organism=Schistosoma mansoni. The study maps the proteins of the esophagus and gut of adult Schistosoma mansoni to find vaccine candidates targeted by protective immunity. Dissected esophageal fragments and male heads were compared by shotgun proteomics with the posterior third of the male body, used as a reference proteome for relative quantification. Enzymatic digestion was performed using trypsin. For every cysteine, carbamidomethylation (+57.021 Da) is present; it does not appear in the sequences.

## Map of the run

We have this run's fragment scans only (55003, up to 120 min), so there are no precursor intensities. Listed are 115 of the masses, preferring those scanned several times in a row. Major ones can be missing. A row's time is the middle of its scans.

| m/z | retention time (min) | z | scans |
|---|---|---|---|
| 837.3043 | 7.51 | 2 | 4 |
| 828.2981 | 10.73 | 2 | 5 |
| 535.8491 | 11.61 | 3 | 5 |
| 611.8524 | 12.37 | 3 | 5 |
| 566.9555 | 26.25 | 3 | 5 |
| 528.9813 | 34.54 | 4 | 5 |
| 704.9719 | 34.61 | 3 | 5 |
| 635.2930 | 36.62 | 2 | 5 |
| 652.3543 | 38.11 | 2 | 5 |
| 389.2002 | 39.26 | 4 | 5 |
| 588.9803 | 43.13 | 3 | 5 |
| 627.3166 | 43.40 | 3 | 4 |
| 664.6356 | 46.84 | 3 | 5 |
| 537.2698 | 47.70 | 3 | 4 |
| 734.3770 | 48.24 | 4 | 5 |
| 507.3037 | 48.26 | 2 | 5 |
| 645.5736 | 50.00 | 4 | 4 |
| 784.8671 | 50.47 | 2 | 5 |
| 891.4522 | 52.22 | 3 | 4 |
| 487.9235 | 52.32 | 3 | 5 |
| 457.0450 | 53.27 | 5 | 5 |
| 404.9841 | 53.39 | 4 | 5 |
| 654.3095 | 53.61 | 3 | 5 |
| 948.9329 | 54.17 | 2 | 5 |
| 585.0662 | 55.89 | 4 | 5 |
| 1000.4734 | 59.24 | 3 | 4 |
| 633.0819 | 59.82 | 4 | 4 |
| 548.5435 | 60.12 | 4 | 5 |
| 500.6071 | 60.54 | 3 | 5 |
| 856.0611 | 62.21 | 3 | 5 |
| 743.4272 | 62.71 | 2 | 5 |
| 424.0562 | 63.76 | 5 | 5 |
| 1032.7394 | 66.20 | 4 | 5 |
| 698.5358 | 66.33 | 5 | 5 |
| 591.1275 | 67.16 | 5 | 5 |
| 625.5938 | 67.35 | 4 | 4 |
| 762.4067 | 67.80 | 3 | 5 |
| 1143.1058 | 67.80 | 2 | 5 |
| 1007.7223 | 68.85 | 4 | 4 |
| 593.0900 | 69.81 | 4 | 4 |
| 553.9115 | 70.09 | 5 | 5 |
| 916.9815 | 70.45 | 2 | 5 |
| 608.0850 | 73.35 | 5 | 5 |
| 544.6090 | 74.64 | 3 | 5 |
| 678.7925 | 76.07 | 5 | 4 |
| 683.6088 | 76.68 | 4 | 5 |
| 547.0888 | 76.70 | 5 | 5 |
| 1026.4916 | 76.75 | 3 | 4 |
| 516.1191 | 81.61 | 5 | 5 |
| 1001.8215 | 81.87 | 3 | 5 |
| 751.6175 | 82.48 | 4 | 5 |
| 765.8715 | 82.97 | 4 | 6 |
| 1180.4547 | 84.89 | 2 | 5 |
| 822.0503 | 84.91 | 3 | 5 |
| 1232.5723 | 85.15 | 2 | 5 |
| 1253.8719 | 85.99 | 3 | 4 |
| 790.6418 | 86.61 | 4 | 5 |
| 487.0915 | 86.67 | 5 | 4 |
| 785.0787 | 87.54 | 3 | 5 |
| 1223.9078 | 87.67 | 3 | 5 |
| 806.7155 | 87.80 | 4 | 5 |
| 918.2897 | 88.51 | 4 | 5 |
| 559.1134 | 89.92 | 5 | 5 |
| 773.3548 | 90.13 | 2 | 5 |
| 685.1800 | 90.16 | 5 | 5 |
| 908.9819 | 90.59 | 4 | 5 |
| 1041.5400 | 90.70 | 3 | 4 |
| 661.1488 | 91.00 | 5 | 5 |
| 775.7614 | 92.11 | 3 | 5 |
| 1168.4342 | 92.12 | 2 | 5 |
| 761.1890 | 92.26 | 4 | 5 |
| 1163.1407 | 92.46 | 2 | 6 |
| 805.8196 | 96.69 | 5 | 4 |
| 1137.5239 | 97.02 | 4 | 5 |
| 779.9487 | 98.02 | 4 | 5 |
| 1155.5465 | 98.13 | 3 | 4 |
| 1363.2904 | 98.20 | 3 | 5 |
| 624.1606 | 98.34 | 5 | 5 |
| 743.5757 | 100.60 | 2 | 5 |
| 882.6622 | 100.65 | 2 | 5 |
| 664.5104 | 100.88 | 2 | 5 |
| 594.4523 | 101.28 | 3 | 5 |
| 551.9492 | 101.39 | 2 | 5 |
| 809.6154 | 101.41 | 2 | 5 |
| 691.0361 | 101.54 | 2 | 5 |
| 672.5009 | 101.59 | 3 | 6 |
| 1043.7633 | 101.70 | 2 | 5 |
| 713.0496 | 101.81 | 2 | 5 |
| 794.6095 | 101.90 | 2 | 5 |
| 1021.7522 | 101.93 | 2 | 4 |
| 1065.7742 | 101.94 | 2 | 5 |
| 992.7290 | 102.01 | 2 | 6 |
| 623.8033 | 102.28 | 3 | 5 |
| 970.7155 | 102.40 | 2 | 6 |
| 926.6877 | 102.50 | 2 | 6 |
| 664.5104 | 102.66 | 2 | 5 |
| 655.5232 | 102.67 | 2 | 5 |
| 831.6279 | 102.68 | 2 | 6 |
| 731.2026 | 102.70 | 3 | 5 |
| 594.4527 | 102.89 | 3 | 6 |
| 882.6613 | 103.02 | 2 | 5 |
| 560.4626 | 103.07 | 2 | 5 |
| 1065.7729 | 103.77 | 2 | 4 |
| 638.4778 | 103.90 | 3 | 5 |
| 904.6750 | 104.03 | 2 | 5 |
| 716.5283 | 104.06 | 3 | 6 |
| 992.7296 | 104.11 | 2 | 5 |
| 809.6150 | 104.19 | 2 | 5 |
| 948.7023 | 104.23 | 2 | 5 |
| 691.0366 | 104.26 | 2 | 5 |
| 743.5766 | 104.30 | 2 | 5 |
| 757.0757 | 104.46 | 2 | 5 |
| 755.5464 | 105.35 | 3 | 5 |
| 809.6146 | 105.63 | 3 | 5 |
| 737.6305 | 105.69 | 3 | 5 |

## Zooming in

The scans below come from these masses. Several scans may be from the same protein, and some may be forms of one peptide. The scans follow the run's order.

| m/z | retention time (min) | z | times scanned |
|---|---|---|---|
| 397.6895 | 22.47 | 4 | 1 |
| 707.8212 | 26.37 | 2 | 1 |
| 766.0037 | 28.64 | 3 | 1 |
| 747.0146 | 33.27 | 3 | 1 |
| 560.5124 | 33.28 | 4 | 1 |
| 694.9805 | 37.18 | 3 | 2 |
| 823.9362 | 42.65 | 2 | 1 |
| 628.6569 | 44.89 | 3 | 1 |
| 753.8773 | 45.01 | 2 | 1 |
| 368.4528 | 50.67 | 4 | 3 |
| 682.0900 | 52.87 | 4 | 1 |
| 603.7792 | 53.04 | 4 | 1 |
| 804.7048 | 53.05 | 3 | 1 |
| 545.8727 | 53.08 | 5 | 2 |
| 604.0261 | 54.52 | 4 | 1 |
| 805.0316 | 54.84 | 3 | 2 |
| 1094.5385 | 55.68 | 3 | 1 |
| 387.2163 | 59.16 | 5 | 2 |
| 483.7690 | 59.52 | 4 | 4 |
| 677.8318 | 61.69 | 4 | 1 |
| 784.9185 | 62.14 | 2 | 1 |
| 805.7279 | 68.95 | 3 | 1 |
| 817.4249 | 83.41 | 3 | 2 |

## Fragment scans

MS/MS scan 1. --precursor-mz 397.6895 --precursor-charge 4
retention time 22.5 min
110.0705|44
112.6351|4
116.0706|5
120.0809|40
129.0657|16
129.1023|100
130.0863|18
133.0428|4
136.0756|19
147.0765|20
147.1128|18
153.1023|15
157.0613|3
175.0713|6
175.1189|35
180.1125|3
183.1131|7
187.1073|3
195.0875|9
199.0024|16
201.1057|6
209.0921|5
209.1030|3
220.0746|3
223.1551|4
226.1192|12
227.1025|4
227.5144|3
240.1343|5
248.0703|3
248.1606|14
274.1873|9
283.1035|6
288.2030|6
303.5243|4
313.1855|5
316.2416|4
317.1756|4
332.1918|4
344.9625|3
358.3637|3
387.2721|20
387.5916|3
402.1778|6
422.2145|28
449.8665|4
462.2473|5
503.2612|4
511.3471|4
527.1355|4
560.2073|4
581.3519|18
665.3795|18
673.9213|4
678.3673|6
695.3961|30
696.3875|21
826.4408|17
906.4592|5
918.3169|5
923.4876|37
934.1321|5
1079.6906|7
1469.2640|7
Sequence: SSDKSCPMNGHIVR
Chance of being right: 0.99
Annotation: immonium H = 110.07, y8 = 923.49, y1 = 175.12, y6 = 695.40, internal NGHI = 422.21, a2 = 147.08, y3 = 387.27, y5 = 581.35, y7 = 826.44, y2 = 274.19, y6-NH3 = 678.37, b2 = 175.07, y8(2+) = 462.25, y8-NH3 = 906.46, immonium C(cam) = 133.04, b2-H2O = 157.06

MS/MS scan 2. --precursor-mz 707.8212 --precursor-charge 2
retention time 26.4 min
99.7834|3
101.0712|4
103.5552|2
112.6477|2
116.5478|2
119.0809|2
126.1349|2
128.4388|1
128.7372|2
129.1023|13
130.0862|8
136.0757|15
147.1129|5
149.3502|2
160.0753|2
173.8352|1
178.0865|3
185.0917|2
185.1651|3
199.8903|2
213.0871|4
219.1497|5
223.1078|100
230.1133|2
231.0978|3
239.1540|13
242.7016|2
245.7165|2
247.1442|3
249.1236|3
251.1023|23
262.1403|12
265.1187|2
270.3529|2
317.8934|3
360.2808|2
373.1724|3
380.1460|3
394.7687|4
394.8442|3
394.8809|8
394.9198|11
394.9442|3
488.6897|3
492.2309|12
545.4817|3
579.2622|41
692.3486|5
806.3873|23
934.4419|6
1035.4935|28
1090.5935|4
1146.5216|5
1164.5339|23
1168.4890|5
Sequence: SYETQNISTEDK
Chance of being right: 0.99
Annotation: a2 = 223.11, y5 = 579.26, y9 = 1035.49, y7 = 806.39, y10 = 1164.53, b2 = 251.10, immonium Y = 136.08, y1-H2O = 129.10, y4 = 492.23, y2 = 262.14, y1-NH3 = 130.09, y8 = 934.44, y6 = 692.35, y10-H2O = 1146.52, y1 = 147.11, immonium Q = 101.07, internal ET-H2O = 213.09, y3-H2O = 373.17, b3 = 380.15, internal ET = 231.10, internal TQ = 230.11

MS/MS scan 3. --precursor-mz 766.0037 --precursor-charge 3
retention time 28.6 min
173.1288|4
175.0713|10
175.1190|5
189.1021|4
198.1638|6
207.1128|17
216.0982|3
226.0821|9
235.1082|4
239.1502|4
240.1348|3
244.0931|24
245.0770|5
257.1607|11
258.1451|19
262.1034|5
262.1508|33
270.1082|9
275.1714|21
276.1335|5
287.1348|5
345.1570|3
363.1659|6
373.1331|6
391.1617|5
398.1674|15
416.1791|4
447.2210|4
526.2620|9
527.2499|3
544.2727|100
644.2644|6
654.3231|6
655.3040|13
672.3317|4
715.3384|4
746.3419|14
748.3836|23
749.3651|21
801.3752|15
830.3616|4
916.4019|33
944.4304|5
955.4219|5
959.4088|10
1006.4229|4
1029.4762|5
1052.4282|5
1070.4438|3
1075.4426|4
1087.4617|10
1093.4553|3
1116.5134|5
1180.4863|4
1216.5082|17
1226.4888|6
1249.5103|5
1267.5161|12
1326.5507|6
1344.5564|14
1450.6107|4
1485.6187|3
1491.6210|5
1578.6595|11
Sequence: SSSFQEDRDQSIDEQPGDQK
Chance of being right: 0.98
Annotation: y5 = 544.27, y8 = 916.40, b3-H2O = 244.09, y2 = 275.17, y2-NH3 = 258.15, internal SF-CO = 207.11, y7 = 801.38, internal QPGD = 398.17, y6-NH3 = 655.30, b11 = 1267.52, y2-H2O = 257.16, b2 = 175.07, y5-H2O = 526.26, internal PGD = 270.11, internal QED = 373.13, internal SFQ = 363.17, y6-H2O = 654.32, b9 = 1052.43, y10 = 1116.51, b3 = 262.10, b11-H2O = 1249.51, internal ED = 245.08, y9 = 1029.48, internal FQ = 276.13, b4-H2O = 391.16, b19(2+) = 1075.44, y4 = 447.22, y6 = 672.33, internal SF = 235.11, b10 = 1180.49, internal QS = 216.10, y5-NH3 = 527.25, internal SFQ-H2O = 345.16

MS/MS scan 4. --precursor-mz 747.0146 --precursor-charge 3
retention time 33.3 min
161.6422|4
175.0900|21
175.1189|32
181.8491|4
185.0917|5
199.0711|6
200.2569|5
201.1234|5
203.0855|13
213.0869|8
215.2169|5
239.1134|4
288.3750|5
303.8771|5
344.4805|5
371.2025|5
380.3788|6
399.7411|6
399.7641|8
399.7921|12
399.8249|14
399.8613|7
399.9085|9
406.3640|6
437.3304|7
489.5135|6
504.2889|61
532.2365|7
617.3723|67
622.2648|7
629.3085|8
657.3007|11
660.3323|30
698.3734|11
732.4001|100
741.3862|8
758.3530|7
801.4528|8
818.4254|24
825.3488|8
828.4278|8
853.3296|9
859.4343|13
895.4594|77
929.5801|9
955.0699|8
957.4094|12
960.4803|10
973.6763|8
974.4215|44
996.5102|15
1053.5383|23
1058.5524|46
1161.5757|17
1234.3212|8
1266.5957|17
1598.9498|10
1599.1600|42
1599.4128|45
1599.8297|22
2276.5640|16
Sequence: GLYGEHTESPDGTYDISNKR
Chance of being right: 0.99
Annotation: y6 = 732.40, y7 = 895.46, y5 = 617.37, y4 = 504.29, b9 = 974.42, y1 = 175.12, y9 = 1053.54, y8 = 996.51, b6 = 657.30, a6 = 629.31, internal PD = 213.09, b7 = 758.35, b12(2+) = 622.26, internal IS = 201.12, internal SP = 185.09, internal HT = 239.11

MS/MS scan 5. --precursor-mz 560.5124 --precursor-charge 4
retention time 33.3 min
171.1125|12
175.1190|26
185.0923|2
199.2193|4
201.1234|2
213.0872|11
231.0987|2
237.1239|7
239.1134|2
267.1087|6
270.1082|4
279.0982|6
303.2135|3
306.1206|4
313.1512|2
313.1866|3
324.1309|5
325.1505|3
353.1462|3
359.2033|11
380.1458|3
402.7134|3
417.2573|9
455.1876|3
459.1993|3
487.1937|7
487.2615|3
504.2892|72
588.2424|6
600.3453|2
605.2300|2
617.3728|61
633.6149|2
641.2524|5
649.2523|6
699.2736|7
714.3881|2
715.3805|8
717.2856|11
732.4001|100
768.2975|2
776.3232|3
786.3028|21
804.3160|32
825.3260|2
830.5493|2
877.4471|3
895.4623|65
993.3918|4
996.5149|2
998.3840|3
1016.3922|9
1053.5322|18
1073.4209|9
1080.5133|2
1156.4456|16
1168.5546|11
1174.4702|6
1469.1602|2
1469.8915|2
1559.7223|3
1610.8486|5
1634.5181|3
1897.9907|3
Same neutral mass as scan 4, in a different charge state and at about the same time. Recurring here: scan 4's y1, y4, y5, y6, y7, y8 and y9.
Sequence: GLYGEHTESPDGTYDISNKR
Chance of being right: 0.99
Annotation: y6 = 732.40, y4 = 504.29, y7 = 895.46, y5 = 617.37, y1 = 175.12, y9 = 1053.53, b2 = 171.11, internal PD = 213.09, y10 = 1168.55, y3 = 417.26, internal YGEH = 487.19, internal EH = 267.11, internal YD = 279.10, internal GEH = 324.13, internal GEH-H2O = 306.12, internal PDG = 270.11, internal HTES = 455.19, y4-NH3 = 487.26, y7-H2O = 877.45, y2 = 303.21, internal TYD = 380.15, y6-H2O = 714.39, internal IS = 201.12, y8 = 996.51, internal SP = 185.09, y5-NH3 = 600.35, internal HT = 239.11, internal TE = 231.10

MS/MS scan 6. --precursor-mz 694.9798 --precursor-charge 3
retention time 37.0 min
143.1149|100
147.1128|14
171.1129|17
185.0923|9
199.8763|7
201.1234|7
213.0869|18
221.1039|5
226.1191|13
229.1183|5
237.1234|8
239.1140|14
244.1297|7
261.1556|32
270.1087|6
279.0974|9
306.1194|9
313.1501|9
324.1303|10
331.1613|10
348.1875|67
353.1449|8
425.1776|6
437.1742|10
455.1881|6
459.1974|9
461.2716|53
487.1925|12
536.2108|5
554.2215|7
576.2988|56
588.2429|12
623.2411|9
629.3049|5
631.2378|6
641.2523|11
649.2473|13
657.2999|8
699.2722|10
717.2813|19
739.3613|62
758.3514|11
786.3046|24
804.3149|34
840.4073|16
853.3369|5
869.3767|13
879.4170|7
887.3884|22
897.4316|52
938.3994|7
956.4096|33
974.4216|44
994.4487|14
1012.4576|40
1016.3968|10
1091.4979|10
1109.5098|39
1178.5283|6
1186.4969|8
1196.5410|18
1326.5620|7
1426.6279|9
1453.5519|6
Compared with scan 5, this peptide measures about 156.10 Da lighter. Shared peaks include that scan's b2. Shifted by that mass: that scan's y2 to 147.11 (y1 here), y3 to 261.16 (y2 here), y4 to 348.19 (y3 here), y5 to 461.27 (y4 here), y6 to 576.30 (y5 here).
Sequence: GLYGEHTESPDGTYDISNK
Chance of being right: 0.99
Annotation: y3 = 348.19, y6 = 739.36, y5 = 576.30, y4 = 461.27, y8 = 897.43, b9 = 974.42, y9 = 1012.46, y10 = 1109.51, b9-H2O = 956.41, y2 = 261.16, b8 = 887.39, internal PD = 213.09, y11 = 1196.54, b2 = 171.11, y7 = 840.41, y9-H2O = 994.45, y1 = 147.11, internal HT = 239.11, internal PDGTYD = 649.25, b8-H2O = 869.38, internal YGEH = 487.19, b7 = 758.35, y10-H2O = 1091.50, y3-NH3 = 331.16, internal GEH = 324.13, internal SP = 185.09, internal YD = 279.10, y13 = 1426.63, internal GEH-H2O = 306.12, b11 = 1186.50, b6 = 657.30, y8-H2O = 879.42, internal IS = 201.12, y2-NH3 = 244.13, b13-H2O = 1326.56, internal PDG = 270.11, internal GEHT = 425.18, internal HTES = 455.19, y11-H2O = 1178.53, internal DI = 229.12, a6 = 629.30, internal HT-H2O = 221.10

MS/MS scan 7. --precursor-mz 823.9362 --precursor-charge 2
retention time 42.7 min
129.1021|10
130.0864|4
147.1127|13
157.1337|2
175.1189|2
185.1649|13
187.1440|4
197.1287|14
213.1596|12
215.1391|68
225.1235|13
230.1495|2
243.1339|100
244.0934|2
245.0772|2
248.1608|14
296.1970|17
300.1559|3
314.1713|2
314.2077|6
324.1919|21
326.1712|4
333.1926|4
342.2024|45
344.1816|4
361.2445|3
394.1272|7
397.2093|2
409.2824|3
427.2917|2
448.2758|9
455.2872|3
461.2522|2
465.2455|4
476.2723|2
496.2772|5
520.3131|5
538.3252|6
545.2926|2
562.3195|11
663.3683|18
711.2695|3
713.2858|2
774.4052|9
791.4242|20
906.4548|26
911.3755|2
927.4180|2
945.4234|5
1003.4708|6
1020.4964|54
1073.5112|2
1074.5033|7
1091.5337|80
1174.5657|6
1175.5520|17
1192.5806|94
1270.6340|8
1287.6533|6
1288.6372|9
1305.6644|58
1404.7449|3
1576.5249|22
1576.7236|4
Sequence: ELVLTANDQTNSITK
Chance of being right: 0.99
Annotation: b2 = 243.13, y11 = 1192.58, y10 = 1091.53, a2 = 215.14, y12 = 1305.66, y9 = 1020.50, b3 = 342.20, y8 = 906.45, b3-H2O = 324.19, y7 = 791.42, y6 = 663.37, y11-NH3 = 1175.55, y2 = 248.16, internal LV-CO = 185.16, b2-H2O = 225.12, y1 = 147.11, internal LV = 213.16, y5 = 562.32, y1-H2O = 129.10, y4 = 448.28, y7-NH3 = 774.41, y12-NH3 = 1288.64, y10-NH3 = 1074.50, b5-H2O = 538.33, y12-H2O = 1287.65, y9-NH3 = 1003.47, y11-H2O = 1174.57, a3 = 314.21, y1-NH3 = 130.09, y13 = 1404.74, y3 = 361.24, b4 = 455.29, a4 = 427.29, internal DQ = 244.09, y5-NH3 = 545.29, y2-H2O = 230.15

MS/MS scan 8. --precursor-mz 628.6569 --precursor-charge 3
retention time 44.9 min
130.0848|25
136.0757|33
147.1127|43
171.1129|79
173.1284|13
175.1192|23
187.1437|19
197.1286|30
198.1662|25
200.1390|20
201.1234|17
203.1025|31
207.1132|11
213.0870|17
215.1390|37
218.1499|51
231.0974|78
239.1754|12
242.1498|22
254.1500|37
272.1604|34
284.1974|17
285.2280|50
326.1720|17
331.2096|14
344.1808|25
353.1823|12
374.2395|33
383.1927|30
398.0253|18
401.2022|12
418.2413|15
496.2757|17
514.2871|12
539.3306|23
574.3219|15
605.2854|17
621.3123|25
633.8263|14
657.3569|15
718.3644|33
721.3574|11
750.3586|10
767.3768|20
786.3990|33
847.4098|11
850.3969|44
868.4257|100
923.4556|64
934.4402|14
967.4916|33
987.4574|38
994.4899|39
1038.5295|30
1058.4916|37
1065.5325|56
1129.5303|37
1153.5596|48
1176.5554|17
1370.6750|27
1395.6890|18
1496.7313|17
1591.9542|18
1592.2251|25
Sequence: LGLTELQAAHEM(+15.99)AEGVAK
Chance of being right: 0.99
Annotation: b2 = 171.11, y9-CH4SO = 923.46, y11-CH4SO = 1065.53, y2 = 218.15, y8 = 850.40, y1 = 147.11, y10-CH4SO = 994.49, y9 = 987.46, y10 = 1058.49, y11 = 1129.53, internal GLT-H2O = 254.15, internal GLT = 272.16, y8-CH4SO = 786.40, y4 = 374.24, y14-CH4SO(2+) = 718.36, y13 = 1370.68, y1-NH3 = 130.08, internal LTE = 344.18, y2-H2O = 200.14, b5-H2O = 496.28, b3 = 284.20, internal LTE-H2O = 326.17, y2-NH3 = 201.12, y7-CH4SO = 657.36, y6 = 574.32, internal GLTE = 401.20, b5 = 514.29, y7 = 721.36, y14(2+) = 750.36

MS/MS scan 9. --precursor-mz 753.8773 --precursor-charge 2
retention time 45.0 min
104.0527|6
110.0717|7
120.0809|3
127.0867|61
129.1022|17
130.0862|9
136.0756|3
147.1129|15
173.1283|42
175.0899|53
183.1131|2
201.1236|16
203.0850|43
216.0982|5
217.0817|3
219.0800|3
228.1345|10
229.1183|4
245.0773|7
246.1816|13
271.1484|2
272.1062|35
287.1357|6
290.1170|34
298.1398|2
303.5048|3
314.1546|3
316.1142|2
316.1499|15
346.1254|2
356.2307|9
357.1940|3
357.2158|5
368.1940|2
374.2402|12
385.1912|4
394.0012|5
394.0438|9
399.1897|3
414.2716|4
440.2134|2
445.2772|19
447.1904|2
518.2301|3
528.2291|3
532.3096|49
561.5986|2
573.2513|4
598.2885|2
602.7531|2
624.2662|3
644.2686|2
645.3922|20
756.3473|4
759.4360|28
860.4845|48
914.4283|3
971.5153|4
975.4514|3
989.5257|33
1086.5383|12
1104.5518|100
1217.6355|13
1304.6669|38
Sequence: AMSLDETNLSAQVK
Chance of being right: 0.99
Annotation: y10 = 1104.55, a2 = 175.09, y5 = 532.31, y8 = 860.48, b2 = 203.09, internal SL-CO = 173.13, y12 = 1304.67, b3-H2O = 272.11, b3 = 290.12, y9 = 989.53, y7 = 759.44, y6 = 645.39, y4 = 445.28, y1-H2O = 129.10, internal SL = 201.12, internal SLD = 316.15, y1 = 147.11, y2 = 246.18, y11 = 1217.64, y10-H2O = 1086.54, y3 = 374.24, internal NL = 228.13, y1-NH3 = 130.09, y3-H2O = 356.23, internal DE = 245.08, internal SAQ = 287.14, immonium M = 104.05, y3-NH3 = 357.22, internal TN = 216.10, y9-H2O = 971.52, internal LD = 229.12, b4-H2O = 385.19, internal MS = 219.08, b9 = 975.45, b5 = 518.23, internal DE-CO = 217.08, internal MSLD = 447.19, internal DET = 346.13, internal SL-H2O = 183.11, internal SLD-H2O = 298.14

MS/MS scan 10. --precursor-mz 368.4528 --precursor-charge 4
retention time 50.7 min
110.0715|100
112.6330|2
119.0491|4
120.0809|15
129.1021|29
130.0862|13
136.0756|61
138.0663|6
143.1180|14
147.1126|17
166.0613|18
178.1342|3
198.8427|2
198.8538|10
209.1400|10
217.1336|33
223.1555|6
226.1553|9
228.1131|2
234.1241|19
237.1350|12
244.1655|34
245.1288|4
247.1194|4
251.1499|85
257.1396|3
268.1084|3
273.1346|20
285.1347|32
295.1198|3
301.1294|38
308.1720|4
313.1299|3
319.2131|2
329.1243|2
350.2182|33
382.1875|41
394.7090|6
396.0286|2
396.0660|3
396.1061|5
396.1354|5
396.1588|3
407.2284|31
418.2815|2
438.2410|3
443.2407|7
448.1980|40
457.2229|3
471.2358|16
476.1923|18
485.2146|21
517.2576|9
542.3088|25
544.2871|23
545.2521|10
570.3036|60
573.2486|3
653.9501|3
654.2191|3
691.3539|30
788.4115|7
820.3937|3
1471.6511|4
Sequence: LHVYGLPFHYPK
Chance of being right: 0.99
Annotation: immonium H = 110.07, b2 = 251.15, immonium Y = 136.08, b5 = 570.30, internal PFH = 382.19, internal FHY = 448.20, internal HY = 301.13, y2 = 244.17, b3 = 350.22, internal PF-CO = 217.13, internal FH = 285.13, y3 = 407.23, y5 = 691.35, y1-H2O = 129.10, a5 = 542.31, y4 = 544.29, internal HY-CO = 273.13, y1 = 147.11, immonium F = 120.08, y1-NH3 = 130.09, internal HV = 237.14, internal PFHY = 545.25, internal HV-CO = 209.14, y2-H2O = 226.16, y6 = 788.41, y6(2+) = 394.71, a2 = 223.16, internal PF = 245.13, internal FH-CO = 257.14

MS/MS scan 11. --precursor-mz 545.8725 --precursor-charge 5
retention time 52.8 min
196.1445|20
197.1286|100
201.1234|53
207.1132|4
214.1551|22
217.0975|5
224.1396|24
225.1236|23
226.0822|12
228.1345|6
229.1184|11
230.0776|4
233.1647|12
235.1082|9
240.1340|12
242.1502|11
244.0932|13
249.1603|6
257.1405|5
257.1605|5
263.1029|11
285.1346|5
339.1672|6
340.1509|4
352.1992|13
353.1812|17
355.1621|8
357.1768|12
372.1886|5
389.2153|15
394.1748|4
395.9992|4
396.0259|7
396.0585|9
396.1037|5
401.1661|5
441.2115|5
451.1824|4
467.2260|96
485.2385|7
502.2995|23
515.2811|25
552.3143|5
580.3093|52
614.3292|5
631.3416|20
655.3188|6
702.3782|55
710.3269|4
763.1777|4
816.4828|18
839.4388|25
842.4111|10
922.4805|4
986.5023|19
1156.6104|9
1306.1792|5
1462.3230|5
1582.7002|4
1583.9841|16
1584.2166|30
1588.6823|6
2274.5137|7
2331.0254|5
Sequence: QLQDLFDNDKNTHGLFHAELNQK
Chance of being right: 0.90
Annotation: b4-H2O = 467.23, y6 = 702.38, internal DL-CO = 201.12, b5-H2O = 580.31, y7 = 839.44, b2-H2O = 224.14, y4 = 502.30, b2-NH3 = 225.12, a2 = 214.16, y5 = 631.34, y8 = 986.50, b3-NH3 = 353.18, y3 = 389.22, b3-H2O = 352.20, internal QD = 244.09, internal LQD = 357.18, b2 = 242.15, internal FD = 263.10, internal DL = 229.12, b7-H2O = 842.41, internal FD-CO = 235.11, y10 = 1156.61, b4 = 485.24, internal LN = 228.13, internal FH-CO = 257.14, y3-NH3 = 372.19, y2-H2O = 257.16, internal FH = 285.13, internal DN = 230.08

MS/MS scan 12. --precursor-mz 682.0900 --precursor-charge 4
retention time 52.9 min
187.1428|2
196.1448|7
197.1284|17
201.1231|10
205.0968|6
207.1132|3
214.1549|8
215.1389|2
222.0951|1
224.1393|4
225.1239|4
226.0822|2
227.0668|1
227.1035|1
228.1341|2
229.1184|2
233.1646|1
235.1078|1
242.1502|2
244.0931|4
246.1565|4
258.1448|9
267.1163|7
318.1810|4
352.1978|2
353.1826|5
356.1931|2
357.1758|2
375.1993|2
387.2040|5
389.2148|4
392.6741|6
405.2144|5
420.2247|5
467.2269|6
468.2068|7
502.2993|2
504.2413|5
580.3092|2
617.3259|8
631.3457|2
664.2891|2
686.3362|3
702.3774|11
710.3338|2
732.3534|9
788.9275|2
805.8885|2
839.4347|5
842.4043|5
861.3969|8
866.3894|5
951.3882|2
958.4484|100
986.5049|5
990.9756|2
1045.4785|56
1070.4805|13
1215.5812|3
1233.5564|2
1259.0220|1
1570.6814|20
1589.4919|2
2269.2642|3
The same neutral mass as scan 11, at another charge and at about the same time. Shared peaks include scan 11's b2, y3, y4, y5, y6, y7 and y8.
Sequence: QLQDLFDNDKNTHGLFHAELNQK
Chance of being right: 0.90
Annotation: y6 = 702.38, y2-NH3 = 258.14, a2 = 214.15, b4-NH3 = 468.21, b4-H2O = 467.23, y7(2+) = 420.22, b3-NH3 = 353.18, y7 = 839.43, b7-H2O = 842.40, y8 = 986.50, internal GLF = 318.18, b2-NH3 = 225.12, y3 = 389.21, b2-H2O = 224.14, internal LNQ = 356.19, internal LQD = 357.18, b3-H2O = 352.20, y4 = 502.30, b2 = 242.15, b5-H2O = 580.31, y17(2+) = 990.98, y5 = 631.35

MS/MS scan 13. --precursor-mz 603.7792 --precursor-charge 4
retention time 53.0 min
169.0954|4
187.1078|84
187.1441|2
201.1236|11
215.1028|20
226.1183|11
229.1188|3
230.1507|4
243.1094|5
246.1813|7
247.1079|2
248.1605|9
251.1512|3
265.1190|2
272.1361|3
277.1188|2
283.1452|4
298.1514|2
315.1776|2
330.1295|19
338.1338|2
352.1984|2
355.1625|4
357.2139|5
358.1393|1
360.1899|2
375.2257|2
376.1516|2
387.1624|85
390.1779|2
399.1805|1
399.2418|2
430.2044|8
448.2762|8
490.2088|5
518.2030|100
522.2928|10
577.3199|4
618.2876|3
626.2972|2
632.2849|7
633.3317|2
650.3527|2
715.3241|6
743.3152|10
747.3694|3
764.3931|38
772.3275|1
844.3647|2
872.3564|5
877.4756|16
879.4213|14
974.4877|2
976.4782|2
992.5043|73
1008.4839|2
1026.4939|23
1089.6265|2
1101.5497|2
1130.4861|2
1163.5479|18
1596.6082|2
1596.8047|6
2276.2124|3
Sequence: RDDMPQEYTLHFNGMESLTK
Chance of being right: 0.99
Annotation: b4 = 518.20, b3 = 387.16, y9 = 1026.49, y10 = 1163.55, y8 = 879.42, internal PQ = 226.12, internal SL = 201.12, b6 = 743.32, y2 = 248.16, y4 = 448.28, a6 = 715.32, b7 = 872.36, a4 = 490.21, y5 = 577.32, internal PQE = 355.16, y2-H2O = 230.15, internal LH = 251.15, b2 = 272.14, y7-H2O = 747.37, b14-NH3(2+) = 844.36, internal YT = 265.12, internal TLH = 352.20, internal YT-H2O = 247.11, y9-H2O = 1008.48, internal HFN = 399.18

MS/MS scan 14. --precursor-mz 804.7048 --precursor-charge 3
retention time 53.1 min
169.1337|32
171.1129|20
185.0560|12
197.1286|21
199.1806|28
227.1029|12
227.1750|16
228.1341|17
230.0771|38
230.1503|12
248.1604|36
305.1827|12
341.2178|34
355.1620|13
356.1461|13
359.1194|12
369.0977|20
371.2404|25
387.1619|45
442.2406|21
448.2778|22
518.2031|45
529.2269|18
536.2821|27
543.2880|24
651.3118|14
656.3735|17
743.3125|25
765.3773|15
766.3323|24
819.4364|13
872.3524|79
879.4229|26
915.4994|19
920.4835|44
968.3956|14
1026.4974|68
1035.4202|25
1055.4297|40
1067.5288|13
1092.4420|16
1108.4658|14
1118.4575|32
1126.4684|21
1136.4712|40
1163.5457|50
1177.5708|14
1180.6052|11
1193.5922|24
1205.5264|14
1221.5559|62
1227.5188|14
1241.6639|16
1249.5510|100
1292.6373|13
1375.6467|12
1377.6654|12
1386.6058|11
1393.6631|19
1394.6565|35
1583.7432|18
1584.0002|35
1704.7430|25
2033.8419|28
The same neutral mass as scan 13, in a different charge state and at about the same time. Recurring here: that scan's b4, b6, b7, y2, y4, y8, y9 and y10.
Sequence: RDDMPQEYTLHFNGMESLTK
Chance of being right: 0.99
Annotation: b10 = 1249.55, b7 = 872.35, y9 = 1026.50, a10 = 1221.56, y10 = 1163.55, b3 = 387.16, b4 = 518.20, b9 = 1136.47, y2 = 248.16, b9-H2O = 1118.46, b17-H2O = 2033.84, y8 = 879.42, b14 = 1704.74, b8 = 1035.42, b6 = 743.31, y4 = 448.28, y7 = 765.38, a9 = 1108.47, internal PQE = 355.16, y12 = 1377.67, y2-H2O = 230.15, b11 = 1386.61
Likely co-fragmented peptide: AVDNEPVYNQTHINLITDEQTYLTHGTK (4+, m/z 804.40): b2 = 171.11, y3 = 305.18, y4 = 442.24, b5 = 529.23, y5 = 543.29, y6 = 656.37, y7 = 819.44, y8 = 920.48, y12 = 1393.66

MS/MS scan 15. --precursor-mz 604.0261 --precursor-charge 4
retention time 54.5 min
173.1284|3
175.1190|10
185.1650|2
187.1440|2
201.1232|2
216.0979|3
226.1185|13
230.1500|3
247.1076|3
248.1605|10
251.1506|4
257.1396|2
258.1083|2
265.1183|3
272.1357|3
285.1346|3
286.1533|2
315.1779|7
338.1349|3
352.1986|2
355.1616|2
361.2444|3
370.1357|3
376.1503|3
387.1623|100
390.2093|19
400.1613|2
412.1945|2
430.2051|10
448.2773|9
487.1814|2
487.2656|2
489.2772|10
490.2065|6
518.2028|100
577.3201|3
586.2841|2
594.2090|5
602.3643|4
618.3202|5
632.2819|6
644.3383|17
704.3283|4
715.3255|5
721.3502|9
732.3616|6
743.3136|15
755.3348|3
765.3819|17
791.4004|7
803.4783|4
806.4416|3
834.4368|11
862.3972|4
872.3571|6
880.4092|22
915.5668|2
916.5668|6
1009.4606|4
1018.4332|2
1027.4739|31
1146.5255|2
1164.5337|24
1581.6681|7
Against scan 14, the neutral mass is about 0.98 Da heavier. Shared peaks include scan 14's b3, b4, b6, b7, y2, y4 and y7. Shifted by that mass: scan 14's y8 to 880.41, y9 to 1027.47, y10 to 1164.53.
Sequence: RDDMPQEYTLHFN(+0.98)GMESLTK
Chance of being right: 0.99
Annotation: b3 = 387.16, b4 = 518.20, y9 = 1027.47, y10 = 1164.53, y8 = 880.41, y7 = 765.38, b6 = 743.31, internal PQ = 226.12, y2 = 248.16, y4 = 448.28, a4 = 490.21, b7 = 872.36, internal PQEYTL = 732.36, y9-H2O = 1009.46, y8-H2O = 862.40, internal LH = 251.15, b2 = 272.14, internal HF = 285.13, y5 = 577.32, internal YT = 265.12, b3-NH3 = 370.14, internal YT-H2O = 247.11, y3 = 361.24, internal SL-CO = 173.13, y2-H2O = 230.15, y10-H2O = 1146.53, internal SL = 201.12, internal HF-CO = 257.14, internal TLH = 352.20, internal PQE = 355.16, internal QE = 258.11, internal HFN(+0.98) = 400.16

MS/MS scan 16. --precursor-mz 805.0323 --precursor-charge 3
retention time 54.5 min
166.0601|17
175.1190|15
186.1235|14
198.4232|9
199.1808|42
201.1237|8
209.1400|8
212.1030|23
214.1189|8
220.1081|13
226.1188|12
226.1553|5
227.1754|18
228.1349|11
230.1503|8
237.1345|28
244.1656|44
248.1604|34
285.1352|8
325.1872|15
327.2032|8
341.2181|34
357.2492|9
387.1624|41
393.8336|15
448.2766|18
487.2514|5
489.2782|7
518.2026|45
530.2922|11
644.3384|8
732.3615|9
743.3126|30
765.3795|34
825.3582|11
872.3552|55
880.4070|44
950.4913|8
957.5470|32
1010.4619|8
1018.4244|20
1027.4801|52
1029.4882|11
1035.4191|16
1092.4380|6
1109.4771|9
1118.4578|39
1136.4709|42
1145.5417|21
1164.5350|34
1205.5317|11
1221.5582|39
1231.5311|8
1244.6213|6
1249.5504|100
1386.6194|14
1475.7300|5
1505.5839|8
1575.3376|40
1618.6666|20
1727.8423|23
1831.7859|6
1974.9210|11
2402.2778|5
The same neutral mass as scan 15, in a different charge state and at about the same time. Shared peaks include scan 15's b6, b7, y2, y4, y7, y8, y9 and y10.
Sequence: RDDMPQEYTLHFN(+0.98)GMESLTK
Chance of being right: 0.99
Annotation: b10 = 1249.55, b7 = 872.36, y9 = 1027.48, b4 = 518.20, y8 = 880.41, b9 = 1136.47, b3 = 387.16, a10 = 1221.56, b9-H2O = 1118.46, y2 = 248.16, y10 = 1164.54, y7 = 765.38, b6 = 743.31, y4 = 448.28, b8 = 1035.42, b11 = 1386.62, internal PQ = 226.12, b10-H2O = 1231.53, internal HF = 285.14, internal SL = 201.12, y2-H2O = 230.15

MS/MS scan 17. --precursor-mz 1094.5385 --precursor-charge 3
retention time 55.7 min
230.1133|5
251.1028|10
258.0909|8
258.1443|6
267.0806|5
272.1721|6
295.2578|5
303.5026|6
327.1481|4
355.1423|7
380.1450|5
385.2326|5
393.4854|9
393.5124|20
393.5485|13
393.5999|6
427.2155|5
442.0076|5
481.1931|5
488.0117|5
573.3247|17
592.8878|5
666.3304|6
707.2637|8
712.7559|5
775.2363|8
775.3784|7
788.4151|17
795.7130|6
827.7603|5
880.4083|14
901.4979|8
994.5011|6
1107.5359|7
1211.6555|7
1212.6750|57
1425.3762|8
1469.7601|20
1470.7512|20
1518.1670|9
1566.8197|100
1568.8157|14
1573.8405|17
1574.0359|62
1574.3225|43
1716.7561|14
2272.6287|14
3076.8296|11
Sequence: SYETQNISTEDKTFAPPCPTLINTPSIEK
Chance of being right: 0.90
Annotation: y14 = 1566.82, y11 = 1212.68, y13 iso1 = 1470.75, y13 = 1469.76, y5 = 573.32, y7 = 788.42, b2 = 251.10, y8 = 901.50, internal PPC = 355.14, y2-H2O = 258.14, internal PPCPTL = 666.33, internal PSIE = 427.22, b3 = 380.15, b4 = 481.19

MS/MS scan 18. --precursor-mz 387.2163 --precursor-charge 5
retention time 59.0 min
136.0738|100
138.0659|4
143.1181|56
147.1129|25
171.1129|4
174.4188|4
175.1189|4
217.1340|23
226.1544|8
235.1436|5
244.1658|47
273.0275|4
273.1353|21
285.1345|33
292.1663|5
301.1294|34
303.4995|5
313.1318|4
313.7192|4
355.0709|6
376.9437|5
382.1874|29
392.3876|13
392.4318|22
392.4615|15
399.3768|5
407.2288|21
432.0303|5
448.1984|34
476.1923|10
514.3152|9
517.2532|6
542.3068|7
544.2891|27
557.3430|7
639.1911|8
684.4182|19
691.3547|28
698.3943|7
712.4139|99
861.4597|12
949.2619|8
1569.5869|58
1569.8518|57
Compared with scan 10, this peptide measures about 461.26 Da heavier. Shared peaks include that scan's y1, y2, y3, y4 and y5. Moved by the same mass: scan 10's b2 to 712.41 (b6 here).
Sequence: GLYKLHVYGLPFHYPK
Chance of being right: 0.90
Annotation: immonium Y = 136.07, b6 = 712.41, a2 = 143.12, y2 = 244.17, internal FHY = 448.20, internal HY = 301.13, internal FH = 285.13, internal PFH = 382.19, y5 = 691.35, y4 = 544.29, y1 = 147.11, y3 = 407.23, internal HY-CO = 273.14, a6 = 684.42, y2-H2O = 226.15, internal YKLH = 542.31, b5-H2O = 557.34, internal YK = 292.17, b2 = 171.11

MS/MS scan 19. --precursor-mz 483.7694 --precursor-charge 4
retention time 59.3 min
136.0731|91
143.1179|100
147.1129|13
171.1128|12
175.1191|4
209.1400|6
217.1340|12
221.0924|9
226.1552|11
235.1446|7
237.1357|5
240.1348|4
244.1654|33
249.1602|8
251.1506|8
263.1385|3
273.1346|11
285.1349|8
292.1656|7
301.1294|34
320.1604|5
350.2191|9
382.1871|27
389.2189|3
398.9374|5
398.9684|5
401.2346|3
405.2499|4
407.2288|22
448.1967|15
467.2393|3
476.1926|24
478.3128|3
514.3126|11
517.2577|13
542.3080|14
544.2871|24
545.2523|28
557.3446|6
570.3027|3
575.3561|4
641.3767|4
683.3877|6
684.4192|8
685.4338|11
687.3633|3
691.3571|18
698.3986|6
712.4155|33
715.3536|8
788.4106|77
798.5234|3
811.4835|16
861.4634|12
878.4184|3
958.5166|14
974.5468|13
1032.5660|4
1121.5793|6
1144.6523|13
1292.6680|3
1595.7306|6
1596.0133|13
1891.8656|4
The same neutral mass as scan 18, in a different charge state and at about the same time. The peaks in common include scan 18's b2, b6, y1, y2, y3, y4 and y5.
Sequence: GLYKLHVYGLPFHYPK
Chance of being right: 0.99
Annotation: a2 = 143.12, y6 = 788.41, internal HY = 301.13, y2 = 244.17, b6 = 712.42, internal PFHY = 545.25, internal PFH = 382.19, y4 = 544.29, y3 = 407.23, y5 = 691.36, b7 = 811.48, internal FHY = 448.20, internal YKLH = 542.31, y8 = 958.52, b8 = 974.55, b10 = 1144.65, y1 = 147.11, b2 = 171.11, internal HY-CO = 273.13, y2-H2O = 226.16, internal YG = 221.09, internal LHV = 350.22, a6 = 684.42, internal FH = 285.13, internal LH = 251.15, internal VY-CO = 235.14, internal YK = 292.17, y9 = 1121.58, b5-H2O = 557.34, internal HV-CO = 209.14, internal VYG = 320.16, internal HV = 237.14, b5 = 575.36, internal LYK = 405.25, y3-H2O = 389.22, internal KLHV = 478.31, internal VY = 263.14

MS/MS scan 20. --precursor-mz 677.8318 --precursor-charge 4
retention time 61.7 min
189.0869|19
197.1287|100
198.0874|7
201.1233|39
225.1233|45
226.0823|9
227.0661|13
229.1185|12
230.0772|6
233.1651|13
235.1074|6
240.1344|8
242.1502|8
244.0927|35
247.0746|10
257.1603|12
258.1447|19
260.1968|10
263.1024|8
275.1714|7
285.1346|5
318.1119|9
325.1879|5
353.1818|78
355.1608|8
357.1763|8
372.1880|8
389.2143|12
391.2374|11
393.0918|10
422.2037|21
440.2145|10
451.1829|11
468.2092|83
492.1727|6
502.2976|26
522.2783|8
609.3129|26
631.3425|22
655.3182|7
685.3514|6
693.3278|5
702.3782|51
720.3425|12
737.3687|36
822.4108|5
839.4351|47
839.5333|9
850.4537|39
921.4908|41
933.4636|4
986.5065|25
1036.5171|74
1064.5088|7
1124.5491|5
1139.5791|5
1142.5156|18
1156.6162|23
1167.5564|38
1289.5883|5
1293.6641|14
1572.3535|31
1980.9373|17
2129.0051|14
Relative to scan 11, this peptide measures about 17.03 Da lighter. The peaks in common include scan 11's y3, y4, y5, y6, y7, y8 and y10. Moved by the same mass: that scan's b2 to 225.12, b4 to 468.21.
Sequence: (-17.03)-QLQDLFDNDKNTHGLFHAELNQK
Chance of being right: 0.99
Annotation: a2 = 197.13, b4 = 468.21, b3 = 353.18, y6 = 702.38, y7 = 839.44, b2 = 225.12, internal DL-CO = 201.12, internal QD = 244.09, y4 = 502.30, y8 = 986.51, y10 = 1156.62, y5 = 631.34, y2-NH3 = 258.14, y17 = 1980.94, y11 = 1293.66, internal DL = 229.12, y3 = 389.21, y2-H2O = 257.16, b4-NH3 = 451.18, a4 = 440.21, internal LQ = 242.15, y3-NH3 = 372.19, internal FD = 263.10, internal LQD = 357.18, y18(2+) = 1064.51, y2 = 275.17, internal FDND = 492.17, y6-NH3 = 685.35, internal DN = 230.08, internal FD-CO = 235.11, y10-NH3 = 1139.58, internal FH = 285.13, y7-NH3 = 822.41, a3 = 325.19, b18(3+) = 693.33, y16(2+) = 933.46

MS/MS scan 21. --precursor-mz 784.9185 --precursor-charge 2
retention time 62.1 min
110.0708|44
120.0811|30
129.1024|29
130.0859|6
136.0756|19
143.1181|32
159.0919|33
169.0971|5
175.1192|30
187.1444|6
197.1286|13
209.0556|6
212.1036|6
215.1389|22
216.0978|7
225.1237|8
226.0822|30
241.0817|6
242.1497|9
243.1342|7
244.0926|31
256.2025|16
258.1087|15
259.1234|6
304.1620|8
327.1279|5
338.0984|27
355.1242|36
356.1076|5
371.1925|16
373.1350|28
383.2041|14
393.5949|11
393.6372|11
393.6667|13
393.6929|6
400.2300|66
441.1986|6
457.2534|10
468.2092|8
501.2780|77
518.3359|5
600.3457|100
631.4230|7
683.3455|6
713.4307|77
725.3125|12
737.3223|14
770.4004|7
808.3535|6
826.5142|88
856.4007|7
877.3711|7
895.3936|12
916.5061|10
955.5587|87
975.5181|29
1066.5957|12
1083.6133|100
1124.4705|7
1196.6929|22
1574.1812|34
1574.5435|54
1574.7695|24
Sequence: ENELQELLVTPAGR
Chance of being right: 0.99
Annotation: y10 = 1083.61, y6 = 600.35, y8 = 826.51, y9 = 955.56, y5 = 501.28, y7 = 713.43, y4 = 400.23, b3-H2O = 355.12, b2 = 244.09, b2-H2O = 226.08, y1 = 175.12, b3 = 373.14, y11 = 1196.69, internal EL-CO = 215.14, internal ELQ = 371.19, internal QE = 258.11, y4-NH3 = 383.20, b6-H2O = 725.31, y10-NH3 = 1066.60, internal LQ = 242.15, b4-H2O = 468.21, internal EL-H2O = 225.12, internal EL = 243.13, a2 = 216.10, b7 = 856.40, internal PA = 169.10, b3-NH3 = 356.11

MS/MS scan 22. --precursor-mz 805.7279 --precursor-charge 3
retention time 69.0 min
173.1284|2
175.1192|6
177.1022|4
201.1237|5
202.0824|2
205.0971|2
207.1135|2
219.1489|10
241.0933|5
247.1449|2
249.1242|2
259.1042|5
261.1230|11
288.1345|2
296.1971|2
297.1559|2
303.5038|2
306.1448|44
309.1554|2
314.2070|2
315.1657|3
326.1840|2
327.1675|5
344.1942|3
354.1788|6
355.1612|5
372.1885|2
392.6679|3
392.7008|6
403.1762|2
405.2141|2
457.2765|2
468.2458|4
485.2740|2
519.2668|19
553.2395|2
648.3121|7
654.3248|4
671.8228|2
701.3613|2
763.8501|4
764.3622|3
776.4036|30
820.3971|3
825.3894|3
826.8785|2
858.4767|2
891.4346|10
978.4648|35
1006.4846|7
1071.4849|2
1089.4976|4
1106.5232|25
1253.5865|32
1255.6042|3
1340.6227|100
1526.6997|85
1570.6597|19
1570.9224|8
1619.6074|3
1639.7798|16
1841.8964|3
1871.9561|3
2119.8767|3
Sequence: TGFVGNSLLWSFQSDKEGWTR
Chance of being right: 0.99
Annotation: y11 = 1340.62, y12 = 1526.70, b3 = 306.14, y8 = 978.46, y10 = 1253.59, y9 = 1106.52, y4 = 519.27, b15 = 1639.78, internal FV-CO = 219.15, y7 = 891.43, y5 = 648.31, y1 = 175.12, internal SL = 201.12, internal GNS-H2O = 241.09, internal GNS = 259.10, internal GF-CO = 177.10, y9-NH3 = 1089.50, y12(2+) = 763.85, y13(2+) = 820.40, internal NSL = 315.17, internal GNSL = 372.19, internal SL-CO = 173.13, internal NS = 202.08, b4 = 405.21, internal NSL-H2O = 297.16, internal SLL-H2O = 296.20, internal GF = 205.10, internal SLL = 314.21, internal FV = 247.14, b3-H2O = 288.13

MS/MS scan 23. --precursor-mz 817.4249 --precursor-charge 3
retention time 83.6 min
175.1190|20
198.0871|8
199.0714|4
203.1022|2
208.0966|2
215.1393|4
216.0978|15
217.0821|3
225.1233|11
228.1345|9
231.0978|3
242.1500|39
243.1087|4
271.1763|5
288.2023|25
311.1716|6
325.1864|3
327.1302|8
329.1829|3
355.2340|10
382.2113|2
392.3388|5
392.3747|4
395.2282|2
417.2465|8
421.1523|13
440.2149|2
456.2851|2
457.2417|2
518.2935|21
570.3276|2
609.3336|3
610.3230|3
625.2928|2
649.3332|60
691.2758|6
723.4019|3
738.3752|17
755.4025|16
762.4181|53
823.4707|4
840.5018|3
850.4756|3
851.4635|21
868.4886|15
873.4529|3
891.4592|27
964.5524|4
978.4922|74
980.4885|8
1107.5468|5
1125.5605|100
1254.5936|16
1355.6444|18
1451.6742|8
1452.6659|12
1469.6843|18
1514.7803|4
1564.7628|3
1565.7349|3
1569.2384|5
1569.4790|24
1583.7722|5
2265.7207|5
Sequence: IQLTNQGIINTEFSEIMTELR
Chance of being right: 0.98
Annotation: y9 = 1125.56, y8 = 978.49, y5 = 649.33, y6 = 762.42, b2 = 242.15, y7 = 891.46, y2 = 288.20, y4 = 518.29, b8-NH3 = 851.46, y1 = 175.12, y11 = 1355.64, y12 = 1469.68, b7-NH3 = 738.38, b7 = 755.40, y10 = 1254.59, internal TN = 216.10, b8 = 868.49, y12-NH3 = 1452.67, b2-NH3 = 225.12, b3 = 355.23, internal IN = 228.13, y12-H2O = 1451.67, internal TN-H2O = 198.09, y3 = 417.25, internal LTN-H2O = 311.17, y2-NH3 = 271.18, y9-H2O = 1107.55, internal NQ = 243.11, internal SE-H2O = 199.07, b9-NH3 = 964.55, internal LT = 215.14, y7-H2O = 873.45, internal TE = 231.10, b8-H2O = 850.48, internal SE = 217.08, y13-H2O = 1564.76, internal LTN = 329.18, internal QLTN = 457.24, b4 = 456.29, b5 = 570.33, internal TE-CO = 203.10

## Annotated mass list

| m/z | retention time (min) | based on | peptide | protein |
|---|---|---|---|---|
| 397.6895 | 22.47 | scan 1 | SSDKSCPMNGHIVR | 200-kDa GPI-anchored surface glycoprotein (A0A3Q0KCT5) |
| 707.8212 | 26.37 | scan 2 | SYETQNISTEDK | SBF2 domain-containing protein (A0A3Q0KMZ7) |
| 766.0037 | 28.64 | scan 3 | SSSFQEDRDQSIDEQPGDQK | SBF2 domain-containing protein (A0A3Q0KMZ7) |
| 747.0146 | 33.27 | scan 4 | GLYGEHTESPDGTYDISNKR | Smp_194770 |
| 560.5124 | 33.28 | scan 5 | GLYGEHTESPDGTYDISNKR | Smp_194770 |
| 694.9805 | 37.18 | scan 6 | GLYGEHTESPDGTYDISNK | Smp_194770 |
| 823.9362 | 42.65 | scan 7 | ELVLTANDQTNSITK | SBF2 domain-containing protein (A0A3Q0KMZ7) |
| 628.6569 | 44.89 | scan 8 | LGLTELQAAHEM(+15.99)AEGVAK | Smp_194770 |
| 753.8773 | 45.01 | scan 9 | AMSLDETNLSAQVK | SBF2 domain-containing protein (A0A3Q0KMZ7) |
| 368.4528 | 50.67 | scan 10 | LHVYGLPFHYPK | 200-kDa GPI-anchored surface glycoprotein (A0A3Q0KCT5) |
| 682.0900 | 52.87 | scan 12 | QLQDLFDNDKNTHGLFHAELNQK | 200-kDa GPI-anchored surface glycoprotein (A0A3Q0KCT5) |
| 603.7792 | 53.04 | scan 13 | RDDMPQEYTLHFNGMESLTK | 200-kDa GPI-anchored surface glycoprotein (A0A3Q0KCT5) |
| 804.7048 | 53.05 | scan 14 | RDDMPQEYTLHFNGMESLTK | 200-kDa GPI-anchored surface glycoprotein (A0A3Q0KCT5) |
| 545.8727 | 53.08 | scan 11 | QLQDLFDNDKNTHGLFHAELNQK | 200-kDa GPI-anchored surface glycoprotein (A0A3Q0KCT5) |
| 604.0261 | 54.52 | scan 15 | RDDMPQEYTLHFN(+0.98)GMESLTK | 200-kDa GPI-anchored surface glycoprotein (A0A3Q0KCT5) |
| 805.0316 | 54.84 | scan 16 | RDDMPQEYTLHFN(+0.98)GMESLTK | 200-kDa GPI-anchored surface glycoprotein (A0A3Q0KCT5) |
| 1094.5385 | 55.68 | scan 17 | SYETQNISTEDKTFAPPCPTLINTPSIEK | SBF2 domain-containing protein (A0A3Q0KMZ7) |
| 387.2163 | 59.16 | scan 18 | GLYKLHVYGLPFHYPK | 200-kDa GPI-anchored surface glycoprotein (A0A3Q0KCT5) |
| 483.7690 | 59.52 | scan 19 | GLYKLHVYGLPFHYPK | 200-kDa GPI-anchored surface glycoprotein (A0A3Q0KCT5) |
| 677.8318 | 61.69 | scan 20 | (-17.03)-QLQDLFDNDKNTHGLFHAELNQK | 200-kDa GPI-anchored surface glycoprotein (A0A3Q0KCT5) |
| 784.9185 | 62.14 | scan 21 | ENELQELLVTPAGR | SBF2 domain-containing protein (A0A3Q0KMZ7) |
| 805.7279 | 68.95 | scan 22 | TGFVGNSLLWSFQSDKEGWTR | 200-kDa GPI-anchored surface glycoprotein (A0A3Q0KCT5) |
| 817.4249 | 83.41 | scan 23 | IQLTNQGIINTEFSEIMTELR | 200-kDa GPI-anchored surface glycoprotein (A0A3Q0KCT5) |

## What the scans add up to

- Scans 1, 10, 11, 12, 13, 14, 15, 16, 18, 19, 20, 22 and 23: 7 peptides of 200-kDa GPI-anchored surface glycoprotein (A0A3Q0KCT5). These scans cover residues 45-67, 138-158, 248-267, 312-327, 375-388 and 409-429 of its 1679 residues.
- Scans 2, 3, 7, 9, 17 and 21: 6 peptides of SBF2 domain-containing protein (A0A3Q0KMZ7). These scans cover residues 196-229, 277-320 and 344-357 of its 523 residues.
- Scans 4, 5, 6 and 8: 3 peptides of Taurocyamine kinase (Smp_194770, P16641). These scans cover residues 700-719 and 721-738 of its 746 residues.